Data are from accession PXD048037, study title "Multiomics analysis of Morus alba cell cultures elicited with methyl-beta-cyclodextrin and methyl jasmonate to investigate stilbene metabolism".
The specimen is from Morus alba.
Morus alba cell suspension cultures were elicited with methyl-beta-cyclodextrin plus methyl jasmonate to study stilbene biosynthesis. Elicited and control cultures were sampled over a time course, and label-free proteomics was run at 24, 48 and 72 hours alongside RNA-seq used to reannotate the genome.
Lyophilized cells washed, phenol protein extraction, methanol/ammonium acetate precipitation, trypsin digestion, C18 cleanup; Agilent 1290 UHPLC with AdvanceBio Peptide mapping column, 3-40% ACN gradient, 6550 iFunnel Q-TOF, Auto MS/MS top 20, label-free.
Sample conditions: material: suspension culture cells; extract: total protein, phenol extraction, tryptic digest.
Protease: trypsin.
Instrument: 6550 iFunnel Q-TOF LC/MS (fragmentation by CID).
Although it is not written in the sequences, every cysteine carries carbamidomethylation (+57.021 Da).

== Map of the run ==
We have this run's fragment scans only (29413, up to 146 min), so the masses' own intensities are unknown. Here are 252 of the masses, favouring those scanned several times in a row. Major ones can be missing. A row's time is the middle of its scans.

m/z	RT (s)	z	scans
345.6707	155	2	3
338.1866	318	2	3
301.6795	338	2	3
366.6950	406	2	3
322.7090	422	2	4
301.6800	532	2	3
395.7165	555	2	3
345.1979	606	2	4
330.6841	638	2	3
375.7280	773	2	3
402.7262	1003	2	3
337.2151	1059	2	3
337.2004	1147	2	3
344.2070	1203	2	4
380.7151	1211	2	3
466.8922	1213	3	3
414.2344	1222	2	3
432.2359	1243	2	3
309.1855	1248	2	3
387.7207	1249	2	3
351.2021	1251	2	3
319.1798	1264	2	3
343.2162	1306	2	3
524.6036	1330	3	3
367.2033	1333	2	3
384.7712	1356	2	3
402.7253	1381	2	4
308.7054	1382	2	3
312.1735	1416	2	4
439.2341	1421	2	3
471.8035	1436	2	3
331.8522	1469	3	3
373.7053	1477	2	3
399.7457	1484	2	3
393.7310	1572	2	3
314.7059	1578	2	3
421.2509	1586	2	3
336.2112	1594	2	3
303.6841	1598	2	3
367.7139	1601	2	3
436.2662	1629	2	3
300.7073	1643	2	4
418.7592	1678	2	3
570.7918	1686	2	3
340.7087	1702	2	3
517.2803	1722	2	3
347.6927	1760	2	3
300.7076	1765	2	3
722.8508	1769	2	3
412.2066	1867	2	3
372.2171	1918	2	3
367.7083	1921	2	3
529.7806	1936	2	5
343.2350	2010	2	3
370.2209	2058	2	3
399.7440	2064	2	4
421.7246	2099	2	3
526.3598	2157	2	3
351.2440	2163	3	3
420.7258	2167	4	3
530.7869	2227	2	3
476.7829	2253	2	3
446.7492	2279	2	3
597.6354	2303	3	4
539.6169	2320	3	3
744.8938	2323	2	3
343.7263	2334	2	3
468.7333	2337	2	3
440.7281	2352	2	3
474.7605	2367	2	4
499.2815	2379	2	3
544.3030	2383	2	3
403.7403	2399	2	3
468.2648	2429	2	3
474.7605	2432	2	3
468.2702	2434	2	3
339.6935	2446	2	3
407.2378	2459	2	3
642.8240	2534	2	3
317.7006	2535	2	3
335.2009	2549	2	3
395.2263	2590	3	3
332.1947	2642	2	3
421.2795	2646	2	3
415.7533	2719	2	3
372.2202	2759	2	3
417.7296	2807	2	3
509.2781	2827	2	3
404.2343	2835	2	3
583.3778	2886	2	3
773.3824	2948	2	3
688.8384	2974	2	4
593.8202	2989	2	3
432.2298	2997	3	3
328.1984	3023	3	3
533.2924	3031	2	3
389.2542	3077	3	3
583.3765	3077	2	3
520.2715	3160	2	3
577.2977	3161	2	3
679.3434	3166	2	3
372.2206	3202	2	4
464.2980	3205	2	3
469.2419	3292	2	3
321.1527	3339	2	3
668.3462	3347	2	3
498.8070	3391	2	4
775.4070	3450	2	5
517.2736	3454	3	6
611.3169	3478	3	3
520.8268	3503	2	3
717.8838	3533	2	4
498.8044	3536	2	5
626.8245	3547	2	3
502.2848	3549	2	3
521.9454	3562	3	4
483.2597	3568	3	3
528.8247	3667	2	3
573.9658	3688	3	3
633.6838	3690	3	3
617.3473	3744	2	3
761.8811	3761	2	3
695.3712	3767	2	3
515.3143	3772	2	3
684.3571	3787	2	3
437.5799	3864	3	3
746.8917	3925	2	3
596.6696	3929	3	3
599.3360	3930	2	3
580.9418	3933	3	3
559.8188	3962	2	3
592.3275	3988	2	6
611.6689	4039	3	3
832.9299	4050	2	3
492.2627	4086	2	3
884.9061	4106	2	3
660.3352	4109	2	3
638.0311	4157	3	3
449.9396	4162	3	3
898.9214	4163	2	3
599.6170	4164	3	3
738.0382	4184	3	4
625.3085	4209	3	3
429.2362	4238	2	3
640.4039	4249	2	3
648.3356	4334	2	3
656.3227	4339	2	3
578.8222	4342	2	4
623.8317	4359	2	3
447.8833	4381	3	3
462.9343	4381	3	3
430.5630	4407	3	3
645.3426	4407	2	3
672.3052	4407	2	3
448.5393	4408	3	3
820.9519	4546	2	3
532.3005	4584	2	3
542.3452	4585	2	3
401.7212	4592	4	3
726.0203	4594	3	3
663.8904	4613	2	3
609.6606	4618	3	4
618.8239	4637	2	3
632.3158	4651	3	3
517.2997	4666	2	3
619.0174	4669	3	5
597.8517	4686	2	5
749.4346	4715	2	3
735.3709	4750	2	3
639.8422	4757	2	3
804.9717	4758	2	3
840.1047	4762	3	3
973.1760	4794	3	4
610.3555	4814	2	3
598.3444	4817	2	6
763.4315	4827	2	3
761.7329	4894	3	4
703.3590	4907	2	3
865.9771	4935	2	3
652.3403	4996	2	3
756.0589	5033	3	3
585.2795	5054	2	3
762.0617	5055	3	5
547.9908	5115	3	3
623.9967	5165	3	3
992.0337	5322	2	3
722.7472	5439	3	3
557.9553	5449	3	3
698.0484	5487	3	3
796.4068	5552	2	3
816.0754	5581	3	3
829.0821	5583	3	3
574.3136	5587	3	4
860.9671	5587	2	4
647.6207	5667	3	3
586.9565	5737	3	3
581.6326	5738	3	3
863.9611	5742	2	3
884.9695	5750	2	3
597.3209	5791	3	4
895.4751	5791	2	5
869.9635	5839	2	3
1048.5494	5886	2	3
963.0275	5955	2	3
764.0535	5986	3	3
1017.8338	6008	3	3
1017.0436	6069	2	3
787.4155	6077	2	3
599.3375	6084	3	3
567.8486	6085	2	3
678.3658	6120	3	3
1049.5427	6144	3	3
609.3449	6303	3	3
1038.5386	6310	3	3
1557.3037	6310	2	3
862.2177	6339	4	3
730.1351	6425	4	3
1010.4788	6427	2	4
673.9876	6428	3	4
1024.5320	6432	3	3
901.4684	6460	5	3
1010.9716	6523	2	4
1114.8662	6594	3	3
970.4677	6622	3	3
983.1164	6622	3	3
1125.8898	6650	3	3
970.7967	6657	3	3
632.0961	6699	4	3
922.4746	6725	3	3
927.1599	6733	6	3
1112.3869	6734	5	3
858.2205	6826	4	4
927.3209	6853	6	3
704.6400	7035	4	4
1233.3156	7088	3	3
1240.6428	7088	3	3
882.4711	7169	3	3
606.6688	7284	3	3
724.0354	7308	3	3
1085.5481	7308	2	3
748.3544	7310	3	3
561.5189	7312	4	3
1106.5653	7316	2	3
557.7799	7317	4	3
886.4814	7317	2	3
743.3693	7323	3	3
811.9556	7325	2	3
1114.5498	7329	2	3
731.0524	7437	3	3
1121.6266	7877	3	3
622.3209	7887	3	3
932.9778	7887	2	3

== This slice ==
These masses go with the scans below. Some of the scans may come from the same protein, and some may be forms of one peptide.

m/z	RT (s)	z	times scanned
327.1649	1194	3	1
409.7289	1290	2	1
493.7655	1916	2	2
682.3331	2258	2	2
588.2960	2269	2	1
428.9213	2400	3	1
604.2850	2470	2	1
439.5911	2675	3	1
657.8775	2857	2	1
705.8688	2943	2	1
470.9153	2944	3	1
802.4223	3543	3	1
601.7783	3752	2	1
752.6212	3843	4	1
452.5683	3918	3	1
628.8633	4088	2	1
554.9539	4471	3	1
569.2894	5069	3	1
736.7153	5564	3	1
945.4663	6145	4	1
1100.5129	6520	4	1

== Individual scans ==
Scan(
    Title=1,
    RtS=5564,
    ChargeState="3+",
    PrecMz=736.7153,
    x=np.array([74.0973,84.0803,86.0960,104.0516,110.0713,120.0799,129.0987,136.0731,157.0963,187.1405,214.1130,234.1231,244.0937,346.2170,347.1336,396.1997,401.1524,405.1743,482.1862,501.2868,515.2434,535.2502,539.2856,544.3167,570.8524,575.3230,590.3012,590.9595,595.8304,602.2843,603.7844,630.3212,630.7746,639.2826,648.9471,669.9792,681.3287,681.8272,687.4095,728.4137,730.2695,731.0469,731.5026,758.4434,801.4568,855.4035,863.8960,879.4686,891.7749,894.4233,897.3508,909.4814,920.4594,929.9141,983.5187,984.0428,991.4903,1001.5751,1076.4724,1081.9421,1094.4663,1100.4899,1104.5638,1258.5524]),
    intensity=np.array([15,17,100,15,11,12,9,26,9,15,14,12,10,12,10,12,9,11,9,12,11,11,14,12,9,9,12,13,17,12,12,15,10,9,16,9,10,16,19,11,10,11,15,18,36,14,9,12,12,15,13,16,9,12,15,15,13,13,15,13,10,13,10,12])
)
Peak annotations:
y2 346.22
y5 687.41
y6 801.46
y15++ 909.48
b2 244.09
b11-NH3++ 639.28
p++ 1104.56
Imm-L/I 86.10
Imm-M 104.05
Imm-F 120.08
Ranked matches:
  ENFDFRPGM[+15.9949]IAINLDLK[+43.0058]R | 35%

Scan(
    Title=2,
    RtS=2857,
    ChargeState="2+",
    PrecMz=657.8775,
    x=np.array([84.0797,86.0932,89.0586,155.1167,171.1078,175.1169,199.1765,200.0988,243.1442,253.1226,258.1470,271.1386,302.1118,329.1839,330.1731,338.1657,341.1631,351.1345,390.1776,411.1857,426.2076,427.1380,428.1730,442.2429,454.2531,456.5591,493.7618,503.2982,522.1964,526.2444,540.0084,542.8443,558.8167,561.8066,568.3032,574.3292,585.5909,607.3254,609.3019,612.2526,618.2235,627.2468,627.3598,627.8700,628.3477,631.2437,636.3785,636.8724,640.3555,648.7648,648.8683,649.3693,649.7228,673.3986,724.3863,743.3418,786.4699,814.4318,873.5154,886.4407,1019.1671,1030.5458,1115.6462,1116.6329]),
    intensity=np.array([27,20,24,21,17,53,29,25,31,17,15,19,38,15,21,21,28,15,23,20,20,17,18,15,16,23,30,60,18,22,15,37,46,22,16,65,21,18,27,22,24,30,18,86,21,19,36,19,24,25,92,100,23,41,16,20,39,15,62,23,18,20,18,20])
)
Peak annotations:
y1 175.12
y5 503.30
y6 574.33
y7 673.40
y8 786.47
y9 873.52
y11 1115.65
b3 271.14
b4 442.24
b7-NH3 724.39
b12-H2O++ 561.81
a3 243.14
p-H2O++ 648.87
p-NH3++ 649.37
ASGL internal 329.18
Ranked matches:
  QAAK[+43.0058]SIVASGLAR | 90%

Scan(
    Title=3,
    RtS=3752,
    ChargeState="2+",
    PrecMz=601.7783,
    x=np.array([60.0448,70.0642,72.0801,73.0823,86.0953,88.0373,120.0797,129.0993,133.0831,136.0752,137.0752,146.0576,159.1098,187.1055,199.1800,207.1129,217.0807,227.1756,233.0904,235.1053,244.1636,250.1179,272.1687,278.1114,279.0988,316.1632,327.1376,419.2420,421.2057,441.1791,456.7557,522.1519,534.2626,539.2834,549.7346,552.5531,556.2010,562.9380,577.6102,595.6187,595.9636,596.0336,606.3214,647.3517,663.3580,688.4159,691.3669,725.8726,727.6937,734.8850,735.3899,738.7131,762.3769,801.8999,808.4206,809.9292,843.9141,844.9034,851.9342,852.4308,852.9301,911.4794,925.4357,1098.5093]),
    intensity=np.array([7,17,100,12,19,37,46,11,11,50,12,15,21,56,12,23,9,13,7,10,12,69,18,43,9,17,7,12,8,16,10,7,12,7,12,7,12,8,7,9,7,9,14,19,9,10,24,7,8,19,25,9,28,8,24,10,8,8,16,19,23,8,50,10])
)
Peak annotations:
y2 272.17
y3 419.24
y4 534.26
y5 647.35
y6 762.38
y7 925.44
b2 278.11
b3 441.18
b4 556.20
a2 250.12
Imm-P 70.06
Imm-L/I 86.10
Imm-F 120.08
Imm-Y 136.08
Ranked matches:
  NYYDIDFPR | 99%

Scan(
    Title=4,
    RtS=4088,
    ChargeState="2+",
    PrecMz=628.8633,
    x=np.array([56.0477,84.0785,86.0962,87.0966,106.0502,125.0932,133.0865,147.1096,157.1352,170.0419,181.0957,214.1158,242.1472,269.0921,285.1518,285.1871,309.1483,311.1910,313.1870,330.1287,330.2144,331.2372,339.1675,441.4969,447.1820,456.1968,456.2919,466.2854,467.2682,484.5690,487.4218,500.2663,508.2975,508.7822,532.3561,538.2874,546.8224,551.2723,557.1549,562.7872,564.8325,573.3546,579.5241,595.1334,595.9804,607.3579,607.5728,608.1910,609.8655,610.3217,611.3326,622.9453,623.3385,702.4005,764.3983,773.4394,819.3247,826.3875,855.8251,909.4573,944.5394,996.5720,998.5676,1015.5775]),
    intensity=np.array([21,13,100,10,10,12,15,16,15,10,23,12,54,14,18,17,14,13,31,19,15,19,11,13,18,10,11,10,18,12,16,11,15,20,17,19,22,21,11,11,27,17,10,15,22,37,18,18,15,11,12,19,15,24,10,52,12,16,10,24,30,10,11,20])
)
Peak annotations:
y3 331.24
y5 573.35
y6 702.40
y7 773.44
y8 944.54
y9 1015.58
y9++ 508.30
y10++ 564.83
b3 242.15
b4 313.19
b5-NH3 467.27
b9-NH3 909.46
AEE internal 330.13
Imm-L/I 86.10
Ranked matches:
  GALAK[+43.0058]AEEIIAK | 90%

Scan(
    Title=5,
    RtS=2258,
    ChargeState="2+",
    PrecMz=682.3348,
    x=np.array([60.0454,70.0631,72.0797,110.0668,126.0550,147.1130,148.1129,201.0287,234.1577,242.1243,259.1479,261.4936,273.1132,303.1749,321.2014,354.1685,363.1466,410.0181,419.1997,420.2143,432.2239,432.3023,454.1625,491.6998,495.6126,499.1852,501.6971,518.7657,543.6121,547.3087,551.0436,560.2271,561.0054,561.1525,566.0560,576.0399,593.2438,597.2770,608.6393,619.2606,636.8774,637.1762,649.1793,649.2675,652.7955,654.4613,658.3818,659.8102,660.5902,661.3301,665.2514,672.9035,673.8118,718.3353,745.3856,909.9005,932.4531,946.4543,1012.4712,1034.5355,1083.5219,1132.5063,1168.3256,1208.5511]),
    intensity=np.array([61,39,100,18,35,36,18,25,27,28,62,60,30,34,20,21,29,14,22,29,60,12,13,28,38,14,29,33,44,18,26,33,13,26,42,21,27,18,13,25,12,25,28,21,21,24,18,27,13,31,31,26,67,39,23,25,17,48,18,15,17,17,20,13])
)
Peak annotations:
y3 303.17
y4 432.22
y7 745.39
b3 419.20
b8 932.45
b10 1132.51
p-NH3++ 673.81
Imm-V 72.08
Ranked matches:
  RFDAEVVDEAGR | 90%

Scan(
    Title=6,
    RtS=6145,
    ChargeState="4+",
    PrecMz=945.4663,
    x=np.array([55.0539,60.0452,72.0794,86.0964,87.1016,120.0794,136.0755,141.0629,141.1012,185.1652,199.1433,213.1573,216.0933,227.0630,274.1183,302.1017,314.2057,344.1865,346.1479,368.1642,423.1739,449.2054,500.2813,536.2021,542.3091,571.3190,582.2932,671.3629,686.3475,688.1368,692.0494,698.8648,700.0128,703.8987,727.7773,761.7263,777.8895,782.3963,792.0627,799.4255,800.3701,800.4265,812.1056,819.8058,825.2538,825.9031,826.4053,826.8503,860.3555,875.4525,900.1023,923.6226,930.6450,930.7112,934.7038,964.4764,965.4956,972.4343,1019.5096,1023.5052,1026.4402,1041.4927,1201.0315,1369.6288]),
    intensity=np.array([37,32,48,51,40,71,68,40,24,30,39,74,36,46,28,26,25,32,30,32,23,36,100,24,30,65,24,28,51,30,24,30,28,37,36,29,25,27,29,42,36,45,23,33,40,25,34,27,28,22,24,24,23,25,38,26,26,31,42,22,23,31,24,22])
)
Peak annotations: none made
Ranked matches: unassigned
Part of the spectrum fits: LVTVEEGFPQHGVGAEICASVVEDSFGYLDAPVER, 4+, precursor 944.96. Ions: b3 314.21, y4 500.28, y5 571.32, b6 671.36, y6 686.35, y7 799.43, b8 875.45, y9 1019.51

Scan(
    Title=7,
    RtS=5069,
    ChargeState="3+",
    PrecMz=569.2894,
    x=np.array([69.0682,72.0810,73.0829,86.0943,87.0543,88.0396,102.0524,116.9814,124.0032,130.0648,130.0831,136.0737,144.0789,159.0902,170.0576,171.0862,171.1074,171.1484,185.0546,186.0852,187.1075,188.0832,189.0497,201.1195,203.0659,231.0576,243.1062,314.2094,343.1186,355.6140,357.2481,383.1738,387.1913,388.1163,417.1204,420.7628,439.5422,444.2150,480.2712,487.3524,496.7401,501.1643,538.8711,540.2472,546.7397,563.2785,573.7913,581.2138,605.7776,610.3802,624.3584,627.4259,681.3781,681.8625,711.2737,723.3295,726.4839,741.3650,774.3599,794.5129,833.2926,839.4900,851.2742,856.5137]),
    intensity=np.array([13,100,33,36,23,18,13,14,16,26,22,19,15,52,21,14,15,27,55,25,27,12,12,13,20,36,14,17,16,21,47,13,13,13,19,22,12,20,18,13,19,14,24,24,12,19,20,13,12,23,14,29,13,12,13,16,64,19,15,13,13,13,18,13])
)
Peak annotations: none made
Ranked matches: none found

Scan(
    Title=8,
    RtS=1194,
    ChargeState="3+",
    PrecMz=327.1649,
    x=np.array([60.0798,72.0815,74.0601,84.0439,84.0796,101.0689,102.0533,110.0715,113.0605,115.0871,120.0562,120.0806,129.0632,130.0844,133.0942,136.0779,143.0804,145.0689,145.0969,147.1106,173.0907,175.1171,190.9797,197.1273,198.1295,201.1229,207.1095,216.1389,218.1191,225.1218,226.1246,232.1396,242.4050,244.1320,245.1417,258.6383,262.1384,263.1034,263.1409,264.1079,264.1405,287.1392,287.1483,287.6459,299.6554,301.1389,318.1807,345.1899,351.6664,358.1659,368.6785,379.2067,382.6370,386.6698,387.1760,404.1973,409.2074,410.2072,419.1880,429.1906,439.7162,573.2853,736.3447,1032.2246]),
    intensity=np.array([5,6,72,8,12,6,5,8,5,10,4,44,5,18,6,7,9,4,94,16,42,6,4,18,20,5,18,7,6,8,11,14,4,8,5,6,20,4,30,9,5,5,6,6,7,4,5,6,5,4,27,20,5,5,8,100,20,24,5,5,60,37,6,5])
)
Peak annotations:
y1 175.12
y2 232.14
y3 379.21
y4++ 258.64
y5 573.29
y5++ 287.15
y6 736.34
y6++ 368.68
y7++ 404.20
y8++ 439.72
b2 173.09
b3 244.13
b6++ 301.14
a1 74.06
a2 145.10
AA-CO internal 115.09
AA internal 143.08
Imm-H 110.07
Imm-F 120.08
Imm-Y 136.08
Ranked matches:
  TAAYGHFGR | 99%

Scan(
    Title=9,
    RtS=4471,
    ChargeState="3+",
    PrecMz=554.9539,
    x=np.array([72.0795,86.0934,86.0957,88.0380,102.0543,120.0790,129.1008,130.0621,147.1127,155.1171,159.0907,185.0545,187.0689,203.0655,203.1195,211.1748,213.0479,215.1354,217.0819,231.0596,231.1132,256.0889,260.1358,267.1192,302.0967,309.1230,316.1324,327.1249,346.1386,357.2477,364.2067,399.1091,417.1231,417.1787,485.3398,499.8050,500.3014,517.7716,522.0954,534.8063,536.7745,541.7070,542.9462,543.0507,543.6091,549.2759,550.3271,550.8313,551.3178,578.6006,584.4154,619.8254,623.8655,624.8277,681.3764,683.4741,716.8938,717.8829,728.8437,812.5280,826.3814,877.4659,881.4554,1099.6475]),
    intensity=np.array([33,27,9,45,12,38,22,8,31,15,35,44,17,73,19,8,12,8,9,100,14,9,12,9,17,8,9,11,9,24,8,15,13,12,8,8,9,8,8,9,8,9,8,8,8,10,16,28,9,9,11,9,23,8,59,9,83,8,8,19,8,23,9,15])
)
Peak annotations:
y1 147.11
y3 357.25
y4 485.34
y5 584.42
y6 683.47
y7 812.53
y8++ 499.81
y9 1099.65
y9++ 550.33
y10++ 623.87
y11++ 681.38
y12++ 716.89
b2 231.06
b3 302.10
b4 417.12
y1-H2O 129.10
b2-H2O 213.05
b4-H2O 399.11
a1 88.04
a2 203.07
p-NH3+++ 549.28
DA internal 187.07
TWE internal 417.18
Imm-V 72.08
Imm-L/I 86.10
Imm-E 102.05
Imm-F 120.08
Imm-W 159.09
Ranked matches:
  DDADFTWEVVKPLK | 99%

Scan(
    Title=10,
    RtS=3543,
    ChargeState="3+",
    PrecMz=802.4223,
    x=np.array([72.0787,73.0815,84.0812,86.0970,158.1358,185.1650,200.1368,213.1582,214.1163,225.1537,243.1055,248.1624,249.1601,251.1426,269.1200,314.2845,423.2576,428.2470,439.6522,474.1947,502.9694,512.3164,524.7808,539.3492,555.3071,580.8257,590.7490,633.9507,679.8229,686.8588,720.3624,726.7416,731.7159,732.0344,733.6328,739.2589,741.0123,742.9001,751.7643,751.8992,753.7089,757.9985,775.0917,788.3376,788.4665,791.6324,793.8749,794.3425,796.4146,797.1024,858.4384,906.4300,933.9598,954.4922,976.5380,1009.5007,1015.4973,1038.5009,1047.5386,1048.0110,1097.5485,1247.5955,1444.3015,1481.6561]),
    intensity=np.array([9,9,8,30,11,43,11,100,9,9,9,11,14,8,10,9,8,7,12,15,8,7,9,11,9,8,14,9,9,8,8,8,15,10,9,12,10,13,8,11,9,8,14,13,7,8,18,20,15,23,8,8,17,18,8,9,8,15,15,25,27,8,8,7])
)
Peak annotations:
y2 248.16
y9 976.54
y11++ 580.83
y13++ 686.86
y16++ 858.44
y17++ 933.96
y19++ 1047.54
b2 213.16
b5 539.35
b18++ 954.49
y19-H2O++ 1038.50
a2 185.17
p-H2O+++ 796.41
Imm-V 72.08
Imm-K-NH3 84.08
Imm-L/I 86.10
Ranked matches:
  VLVNIEQQSPDIAQGVHGHLTK + a sodium ion in place of a proton (+21.982 Da) (site open) | 40%

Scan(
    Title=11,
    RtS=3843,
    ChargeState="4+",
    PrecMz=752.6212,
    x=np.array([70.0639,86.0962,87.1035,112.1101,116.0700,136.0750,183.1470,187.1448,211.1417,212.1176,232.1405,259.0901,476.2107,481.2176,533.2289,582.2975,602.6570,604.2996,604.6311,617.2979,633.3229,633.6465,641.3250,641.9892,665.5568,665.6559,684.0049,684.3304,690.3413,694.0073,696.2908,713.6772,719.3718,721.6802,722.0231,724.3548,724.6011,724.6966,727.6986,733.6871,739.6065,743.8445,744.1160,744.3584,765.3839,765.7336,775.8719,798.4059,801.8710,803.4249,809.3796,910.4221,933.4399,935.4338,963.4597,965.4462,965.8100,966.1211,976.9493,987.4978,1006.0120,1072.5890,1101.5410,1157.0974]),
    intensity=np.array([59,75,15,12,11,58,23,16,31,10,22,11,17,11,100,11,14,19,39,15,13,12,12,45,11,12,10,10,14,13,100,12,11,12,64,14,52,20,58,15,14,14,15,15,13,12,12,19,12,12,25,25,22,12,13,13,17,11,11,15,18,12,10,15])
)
Peak annotations:
y2 232.14
y4 476.21
y5 533.23
y6 696.29
y7 809.38
y8 910.42
y28+++ 965.45
b2 211.14
b8 803.42
b15++ 798.41
b18+++ 604.30
b19+++ 641.99
b20++ 1006.01
b22+++ 733.69
a2 183.15
Imm-P 70.06
Imm-L/I 86.10
Imm-Y 136.08
b18+++ isotope 604.63
Ranked matches:
  IPSSGYVVYGVAHQHTGGISSTLYGEDGR | 90%

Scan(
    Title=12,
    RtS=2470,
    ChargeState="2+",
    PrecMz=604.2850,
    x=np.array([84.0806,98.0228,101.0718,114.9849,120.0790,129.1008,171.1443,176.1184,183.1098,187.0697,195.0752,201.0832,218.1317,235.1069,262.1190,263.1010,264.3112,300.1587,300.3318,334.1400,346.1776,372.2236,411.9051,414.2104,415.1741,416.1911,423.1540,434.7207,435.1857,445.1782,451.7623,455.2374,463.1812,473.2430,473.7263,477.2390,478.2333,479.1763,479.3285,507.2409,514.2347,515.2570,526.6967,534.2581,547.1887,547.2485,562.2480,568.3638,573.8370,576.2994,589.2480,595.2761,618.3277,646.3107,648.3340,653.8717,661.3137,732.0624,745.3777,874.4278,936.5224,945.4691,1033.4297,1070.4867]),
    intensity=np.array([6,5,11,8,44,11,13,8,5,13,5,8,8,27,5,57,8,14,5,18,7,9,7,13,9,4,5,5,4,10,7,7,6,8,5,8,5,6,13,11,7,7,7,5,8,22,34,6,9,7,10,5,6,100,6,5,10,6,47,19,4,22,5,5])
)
Peak annotations:
y5 547.25
y6 646.31
y7 745.38
y8 874.43
y9 945.47
y9++ 473.24
b2 263.10
b3 334.14
b4 463.18
b5 562.25
b6 661.31
b10 1033.43
y4-H2O 414.21
b4-H2O 445.18
a2 235.11
a4 435.19
p-H2O++ 595.28
DA internal 187.07
Imm-F 120.08
Ranked matches:
  FDAEVVDEAGR | 99%

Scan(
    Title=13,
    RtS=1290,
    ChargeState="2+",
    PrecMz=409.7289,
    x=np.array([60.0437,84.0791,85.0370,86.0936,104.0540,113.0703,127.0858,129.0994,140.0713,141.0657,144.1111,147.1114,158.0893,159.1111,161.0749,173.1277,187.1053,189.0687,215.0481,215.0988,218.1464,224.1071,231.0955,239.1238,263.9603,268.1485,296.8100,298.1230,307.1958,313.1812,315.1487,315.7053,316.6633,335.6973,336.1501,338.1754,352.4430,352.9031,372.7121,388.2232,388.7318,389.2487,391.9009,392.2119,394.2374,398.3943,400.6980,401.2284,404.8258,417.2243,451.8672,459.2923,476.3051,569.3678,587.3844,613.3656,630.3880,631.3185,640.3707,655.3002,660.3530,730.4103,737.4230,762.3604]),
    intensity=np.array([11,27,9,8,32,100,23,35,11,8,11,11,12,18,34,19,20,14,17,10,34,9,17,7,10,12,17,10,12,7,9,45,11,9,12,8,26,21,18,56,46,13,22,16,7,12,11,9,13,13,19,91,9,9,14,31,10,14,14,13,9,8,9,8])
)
Peak annotations:
y1 147.11
y2 218.15
y5 459.29
y6 630.39
y6++ 315.71
b2 189.07
y6-NH3 613.37
y7-NH3++ 372.71
a2 161.07
Imm-K-NH3 84.08
Imm-L/I 86.09
Imm-M 104.05
Ranked matches:
  GMK[+43.0058]GALAK | 90%

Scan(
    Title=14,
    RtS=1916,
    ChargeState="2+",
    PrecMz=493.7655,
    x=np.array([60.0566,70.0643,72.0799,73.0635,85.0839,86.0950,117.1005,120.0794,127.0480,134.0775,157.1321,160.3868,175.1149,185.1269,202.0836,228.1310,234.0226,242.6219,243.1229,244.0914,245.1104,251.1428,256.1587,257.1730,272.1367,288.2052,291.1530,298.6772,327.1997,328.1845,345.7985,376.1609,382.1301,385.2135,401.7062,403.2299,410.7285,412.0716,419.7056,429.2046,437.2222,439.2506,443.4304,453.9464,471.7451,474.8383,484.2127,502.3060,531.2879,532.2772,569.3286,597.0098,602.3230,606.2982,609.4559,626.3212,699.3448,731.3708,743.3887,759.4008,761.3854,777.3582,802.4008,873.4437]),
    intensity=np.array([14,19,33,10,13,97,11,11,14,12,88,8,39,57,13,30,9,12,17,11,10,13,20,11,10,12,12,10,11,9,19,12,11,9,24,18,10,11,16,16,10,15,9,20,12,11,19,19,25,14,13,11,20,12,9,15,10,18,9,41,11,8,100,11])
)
Peak annotations:
y4 531.29
y5 602.32
y6 731.37
y7 802.40
y7++ 401.71
b2 185.13
b4 385.21
b6 569.33
a2 157.13
Imm-L/I 86.10
Ranked matches:
  ALAEALNER | 98%

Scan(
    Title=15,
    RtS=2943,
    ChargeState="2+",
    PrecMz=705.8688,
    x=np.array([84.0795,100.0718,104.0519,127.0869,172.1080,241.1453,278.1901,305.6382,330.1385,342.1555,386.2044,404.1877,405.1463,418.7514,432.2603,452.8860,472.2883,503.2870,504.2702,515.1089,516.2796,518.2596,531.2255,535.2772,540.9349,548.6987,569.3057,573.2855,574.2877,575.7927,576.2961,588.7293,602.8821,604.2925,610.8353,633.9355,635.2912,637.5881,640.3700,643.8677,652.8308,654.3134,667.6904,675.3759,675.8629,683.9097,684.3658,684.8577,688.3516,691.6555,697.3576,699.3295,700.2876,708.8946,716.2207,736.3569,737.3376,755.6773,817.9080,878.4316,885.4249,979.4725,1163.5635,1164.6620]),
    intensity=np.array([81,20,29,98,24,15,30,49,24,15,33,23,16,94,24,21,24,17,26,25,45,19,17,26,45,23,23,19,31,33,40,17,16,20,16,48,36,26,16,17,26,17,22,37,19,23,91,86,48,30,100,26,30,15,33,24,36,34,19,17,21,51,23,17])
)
Peak annotations:
y5 573.29
y6 736.36
y8 878.43
y9 979.47
y10++ 575.79
b3 432.26
b6 675.38
b4-NH3 516.28
p-NH3++ 697.36
y10++ isotope 576.30
Ranked matches:
  FLK[+43.0058]TAAYGHFGR | 30%
  [+43.0058]-FLKTAAYGHFGR | 5%
Localization is not certain.

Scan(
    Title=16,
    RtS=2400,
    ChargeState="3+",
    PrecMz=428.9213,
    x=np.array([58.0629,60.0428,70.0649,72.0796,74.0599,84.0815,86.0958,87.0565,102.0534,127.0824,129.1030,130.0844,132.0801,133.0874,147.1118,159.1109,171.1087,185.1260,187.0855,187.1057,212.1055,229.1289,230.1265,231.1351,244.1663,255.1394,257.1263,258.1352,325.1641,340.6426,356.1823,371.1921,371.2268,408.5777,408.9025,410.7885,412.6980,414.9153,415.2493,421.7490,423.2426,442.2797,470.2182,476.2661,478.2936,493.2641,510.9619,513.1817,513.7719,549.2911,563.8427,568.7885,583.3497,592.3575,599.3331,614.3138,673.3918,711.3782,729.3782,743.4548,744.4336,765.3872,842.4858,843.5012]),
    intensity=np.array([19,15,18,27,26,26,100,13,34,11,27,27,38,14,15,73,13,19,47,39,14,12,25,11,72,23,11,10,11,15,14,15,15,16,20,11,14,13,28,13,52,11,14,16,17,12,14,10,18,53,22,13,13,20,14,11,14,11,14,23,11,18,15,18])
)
Peak annotations:
y1 147.11
y1++ 74.06
y7 842.49
y7++ 421.75
y8++ 478.29
y9++ 563.84
y10++ 592.36
y1-H2O 129.10
y1-NH3 130.08
y10-H2O++ 583.35
p-NH3+++ 423.24
KEI internal 371.23
Imm-P 70.06
Imm-K-NH3 84.08
Imm-L/I 86.10
Imm-E 102.05
Ranked matches:
  TGK[+43.0058]IPDKEILK | 40%

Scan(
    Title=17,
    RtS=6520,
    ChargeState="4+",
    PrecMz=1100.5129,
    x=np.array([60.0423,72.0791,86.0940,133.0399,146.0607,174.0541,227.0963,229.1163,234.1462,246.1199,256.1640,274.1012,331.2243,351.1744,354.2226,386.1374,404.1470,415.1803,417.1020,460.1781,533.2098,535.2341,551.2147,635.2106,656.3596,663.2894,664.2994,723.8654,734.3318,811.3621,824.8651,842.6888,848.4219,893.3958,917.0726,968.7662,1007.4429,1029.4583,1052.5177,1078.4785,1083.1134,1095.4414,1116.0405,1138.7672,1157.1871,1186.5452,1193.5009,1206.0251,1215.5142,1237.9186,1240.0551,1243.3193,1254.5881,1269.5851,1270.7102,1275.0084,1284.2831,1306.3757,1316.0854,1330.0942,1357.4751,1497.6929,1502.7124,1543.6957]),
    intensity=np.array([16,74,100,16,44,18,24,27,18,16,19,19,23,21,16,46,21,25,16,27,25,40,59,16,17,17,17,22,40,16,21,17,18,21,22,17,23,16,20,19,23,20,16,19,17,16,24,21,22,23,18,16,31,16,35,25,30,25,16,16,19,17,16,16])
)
Peak annotations:
y2 234.15
y5 535.23
y6 663.29
y7 734.33
y9 1007.44
y10 1078.48
y11 1193.50
b3 404.15
b4 551.21
b5 664.30
b6 811.36
b10 1215.51
y24-NH3++ 1316.09
b3-H2O 386.14
b4-H2O 533.21
a1 146.06
LD internal 229.12
SDA internal 274.10
Imm-V 72.08
Imm-L/I 86.09
Ranked matches:
  [+42.0106]-METFLFTSESVNEGHPDKLCDQISDAVLDACLAQDADSK | 90%

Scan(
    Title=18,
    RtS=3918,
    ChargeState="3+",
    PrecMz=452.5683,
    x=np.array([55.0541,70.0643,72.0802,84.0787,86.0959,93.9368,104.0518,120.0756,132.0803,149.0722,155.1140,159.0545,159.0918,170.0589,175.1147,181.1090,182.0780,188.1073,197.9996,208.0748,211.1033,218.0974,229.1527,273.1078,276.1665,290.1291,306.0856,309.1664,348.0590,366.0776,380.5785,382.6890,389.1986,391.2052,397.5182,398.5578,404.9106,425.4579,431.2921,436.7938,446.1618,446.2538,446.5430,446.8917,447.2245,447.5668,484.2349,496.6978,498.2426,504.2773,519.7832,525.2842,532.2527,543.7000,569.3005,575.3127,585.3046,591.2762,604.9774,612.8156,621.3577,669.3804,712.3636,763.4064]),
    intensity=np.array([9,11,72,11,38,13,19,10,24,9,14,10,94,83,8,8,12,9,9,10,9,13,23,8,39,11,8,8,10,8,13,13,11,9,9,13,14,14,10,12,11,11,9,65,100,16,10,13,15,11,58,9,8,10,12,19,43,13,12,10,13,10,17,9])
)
Peak annotations:
y1 175.11
y2 276.17
y4 504.28
y5 575.31
y6 712.36
y8+++ 309.17
y9++ 519.78
y10++ 585.30
b9-NH3++ 532.25
a2 290.13
p-NH3+++ 446.89
Imm-V 72.08
Imm-L/I 86.10
Imm-M 104.05
Imm-W 159.09
p-NH3+++ isotope 447.22
Ranked matches:
  WMLNVHAIDTR | 99%

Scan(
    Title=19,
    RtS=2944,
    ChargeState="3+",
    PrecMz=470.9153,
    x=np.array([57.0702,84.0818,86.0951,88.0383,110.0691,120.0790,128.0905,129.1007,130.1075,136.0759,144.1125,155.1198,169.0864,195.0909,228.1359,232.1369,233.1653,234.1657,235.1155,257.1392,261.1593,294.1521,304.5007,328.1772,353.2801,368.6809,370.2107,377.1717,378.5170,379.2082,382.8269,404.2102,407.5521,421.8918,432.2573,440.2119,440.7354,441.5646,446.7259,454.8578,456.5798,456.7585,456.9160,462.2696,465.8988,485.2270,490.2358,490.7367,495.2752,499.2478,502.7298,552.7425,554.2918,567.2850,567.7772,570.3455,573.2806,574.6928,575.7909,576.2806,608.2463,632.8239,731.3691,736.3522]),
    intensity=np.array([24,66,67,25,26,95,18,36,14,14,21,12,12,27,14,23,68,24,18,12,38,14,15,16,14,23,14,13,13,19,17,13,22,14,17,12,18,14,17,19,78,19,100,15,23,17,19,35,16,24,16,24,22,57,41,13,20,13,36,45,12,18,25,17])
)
Against scan 8, the neutral mass is about 431.25 Da heavier. The peaks in common include that scan's y2, y3, y5, y6 and y6++.
Peak annotations:
y2 232.14
y3 379.21
y5 573.28
y6 736.35
y6++ 368.68
y9++ 490.24
y10++ 575.79
y11+++ 421.89
b2 261.16
b3 432.26
y4-NH3 499.25
y10-NH3++ 567.29
a2 233.17
Imm-L/I 86.10
Imm-H 110.07
Imm-F 120.08
Imm-Y 136.08
Ranked matches:
  FLK[+43.0058]TAAYGHFGR | 90%

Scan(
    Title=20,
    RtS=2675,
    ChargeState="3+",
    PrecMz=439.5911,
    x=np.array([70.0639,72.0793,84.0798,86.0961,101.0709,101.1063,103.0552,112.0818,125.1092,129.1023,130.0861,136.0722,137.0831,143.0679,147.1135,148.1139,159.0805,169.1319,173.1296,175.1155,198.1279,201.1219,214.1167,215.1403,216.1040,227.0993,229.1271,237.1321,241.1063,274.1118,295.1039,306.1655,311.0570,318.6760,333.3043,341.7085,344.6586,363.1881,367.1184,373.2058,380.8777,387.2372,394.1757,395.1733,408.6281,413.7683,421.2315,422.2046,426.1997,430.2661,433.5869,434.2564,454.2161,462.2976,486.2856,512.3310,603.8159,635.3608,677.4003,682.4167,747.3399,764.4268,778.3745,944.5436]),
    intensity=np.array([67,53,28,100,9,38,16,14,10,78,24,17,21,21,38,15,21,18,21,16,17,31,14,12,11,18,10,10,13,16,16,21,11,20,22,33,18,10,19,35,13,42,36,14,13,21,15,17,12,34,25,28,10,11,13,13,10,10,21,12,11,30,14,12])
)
Peak annotations:
y1 147.11
y3 373.21
y4 486.29
y6 682.42
y6++ 341.71
y8++ 462.30
b2 295.10
b3 394.18
b5 635.36
b8 944.54
y1-H2O 129.10
y1-NH3 130.09
p-H2O+++ 433.59
Imm-P 70.06
Imm-V 72.08
Imm-K-NH3 84.08
Imm-L/I 86.10
Imm-K 101.11
Ranked matches:
  [+27.9949]-EHVIKPVIPEK | 85%

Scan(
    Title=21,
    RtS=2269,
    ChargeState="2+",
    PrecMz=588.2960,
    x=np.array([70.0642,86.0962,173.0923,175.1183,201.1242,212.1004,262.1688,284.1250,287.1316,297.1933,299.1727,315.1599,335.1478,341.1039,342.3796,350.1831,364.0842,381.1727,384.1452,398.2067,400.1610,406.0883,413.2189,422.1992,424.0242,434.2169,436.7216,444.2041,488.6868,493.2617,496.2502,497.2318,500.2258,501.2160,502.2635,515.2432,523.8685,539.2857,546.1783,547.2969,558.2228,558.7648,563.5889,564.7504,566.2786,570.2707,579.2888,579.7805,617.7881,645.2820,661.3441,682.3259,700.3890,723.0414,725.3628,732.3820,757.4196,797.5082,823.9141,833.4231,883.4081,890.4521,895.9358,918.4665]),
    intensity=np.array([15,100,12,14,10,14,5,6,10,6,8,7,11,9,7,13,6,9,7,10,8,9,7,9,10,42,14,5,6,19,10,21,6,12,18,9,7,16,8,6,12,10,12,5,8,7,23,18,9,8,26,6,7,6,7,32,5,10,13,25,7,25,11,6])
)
Peak annotations:
y1 175.12
y2 335.15
y3 434.22
y4 547.30
y5 661.34
y6 732.38
y7 833.42
y8 890.45
y9++ 502.26
b5 444.20
b6 515.24
y8-H2O++ 436.72
y9-H2O++ 493.26
b6-H2O 497.23
p-H2O++ 579.29
p-NH3++ 579.78
TA internal 173.09
TAN internal 287.13
Imm-L/I 86.10
Ranked matches:
  GDIGTANIVCR | 99%

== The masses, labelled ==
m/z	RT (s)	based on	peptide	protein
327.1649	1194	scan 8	TAAYGHFGR	S-adenosylmethionine synthase (W9RAW2)
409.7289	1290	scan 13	GMK[+43.0058]GALAK	Cysteine synthase (W9QVD8)
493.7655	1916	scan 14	ALAEALNER	Uncharacterized protein (W9SDN8)
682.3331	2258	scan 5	RFDAEVVDEAGR	Stress up-regulated Nod 19 protein (W9RZ49)
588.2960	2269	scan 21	GDIGTANIVCR	DNA sliding clamp PCNA (W9RPL7)
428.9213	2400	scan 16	TGK[+43.0058]IPDKEILK (only a guess)	S-adenosylmethionine synthase (W9RAW2), if the peptide is right
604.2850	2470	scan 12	FDAEVVDEAGR	Stress up-regulated Nod 19 protein (W9RZ49)
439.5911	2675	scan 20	[+27.9949]-EHVIKPVIPEK	S-adenosylmethionine synthase (W9RAW2)
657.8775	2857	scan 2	QAAK[+43.0058]SIVASGLAR	S-adenosylmethionine synthase (W9RAW2)
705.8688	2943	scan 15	FLK[+43.0058]TAAYGHFGR (only a guess)	S-adenosylmethionine synthase (W9RAW2), if the peptide is right
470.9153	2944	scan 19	FLK[+43.0058]TAAYGHFGR	S-adenosylmethionine synthase (W9RAW2)
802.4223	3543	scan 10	VLVNIEQQSPDIAQGVHGHLTK with a sodium ion in place of a proton (+21.982 Da) (unlocalised) (only a guess)	S-adenosylmethionine synthase (W9RAW2), if the peptide is right
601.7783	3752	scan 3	NYYDIDFPR	Stress up-regulated Nod 19 protein (W9RZ49)
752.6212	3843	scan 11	IPSSGYVVYGVAHQHTGGISSTLYGEDGR	a variant or close relative of Stress up-regulated Nod 19 protein (W9RZ49)
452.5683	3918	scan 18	WMLNVHAIDTR	a variant or close relative of Stress up-regulated Nod 19 protein (W9RZ49)
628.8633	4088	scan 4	GALAK[+43.0058]AEEIIAK	Cysteine synthase (W9QVD8)
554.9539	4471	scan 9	DDADFTWEVVKPLK	S-adenosylmethionine synthase (W9RAW2)
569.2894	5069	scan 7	unassigned	-
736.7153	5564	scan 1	ENFDFRPGM[+15.9949]IAINLDLK[+43.0058]R (only a guess)	S-adenosylmethionine synthase (W9RAW2), if the peptide is right
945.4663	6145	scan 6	unassigned	-
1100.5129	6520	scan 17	[+42.0106]-METFLFTSESVNEGHPDKLCDQISDAVLDACLAQDADSK	S-adenosylmethionine synthase (W9RAW2)

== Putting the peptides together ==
- Scans 2, 8, 9, 17, 19 and 20: 6 peptides of S-adenosylmethionine synthase (L484_025140, W9RAW2, Morus notabilis). These scans cover residues 1-39, 212-222, 288-300 and 362-387 of its 393 residues. Scans 1, 10, 15 and 16 may belong here too.
- Scans 3, 5, 11, 12 and 18: 5 peptides of Stress up-regulated Nod 19 protein (L484_011611, W9RZ49, Morus notabilis) or of its close relatives.
- Scans 4 and 13: 2 peptides of Cysteine synthase (L484_006184, W9QVD8, Morus notabilis). These scans cover residues 127-141 of its 325 residues.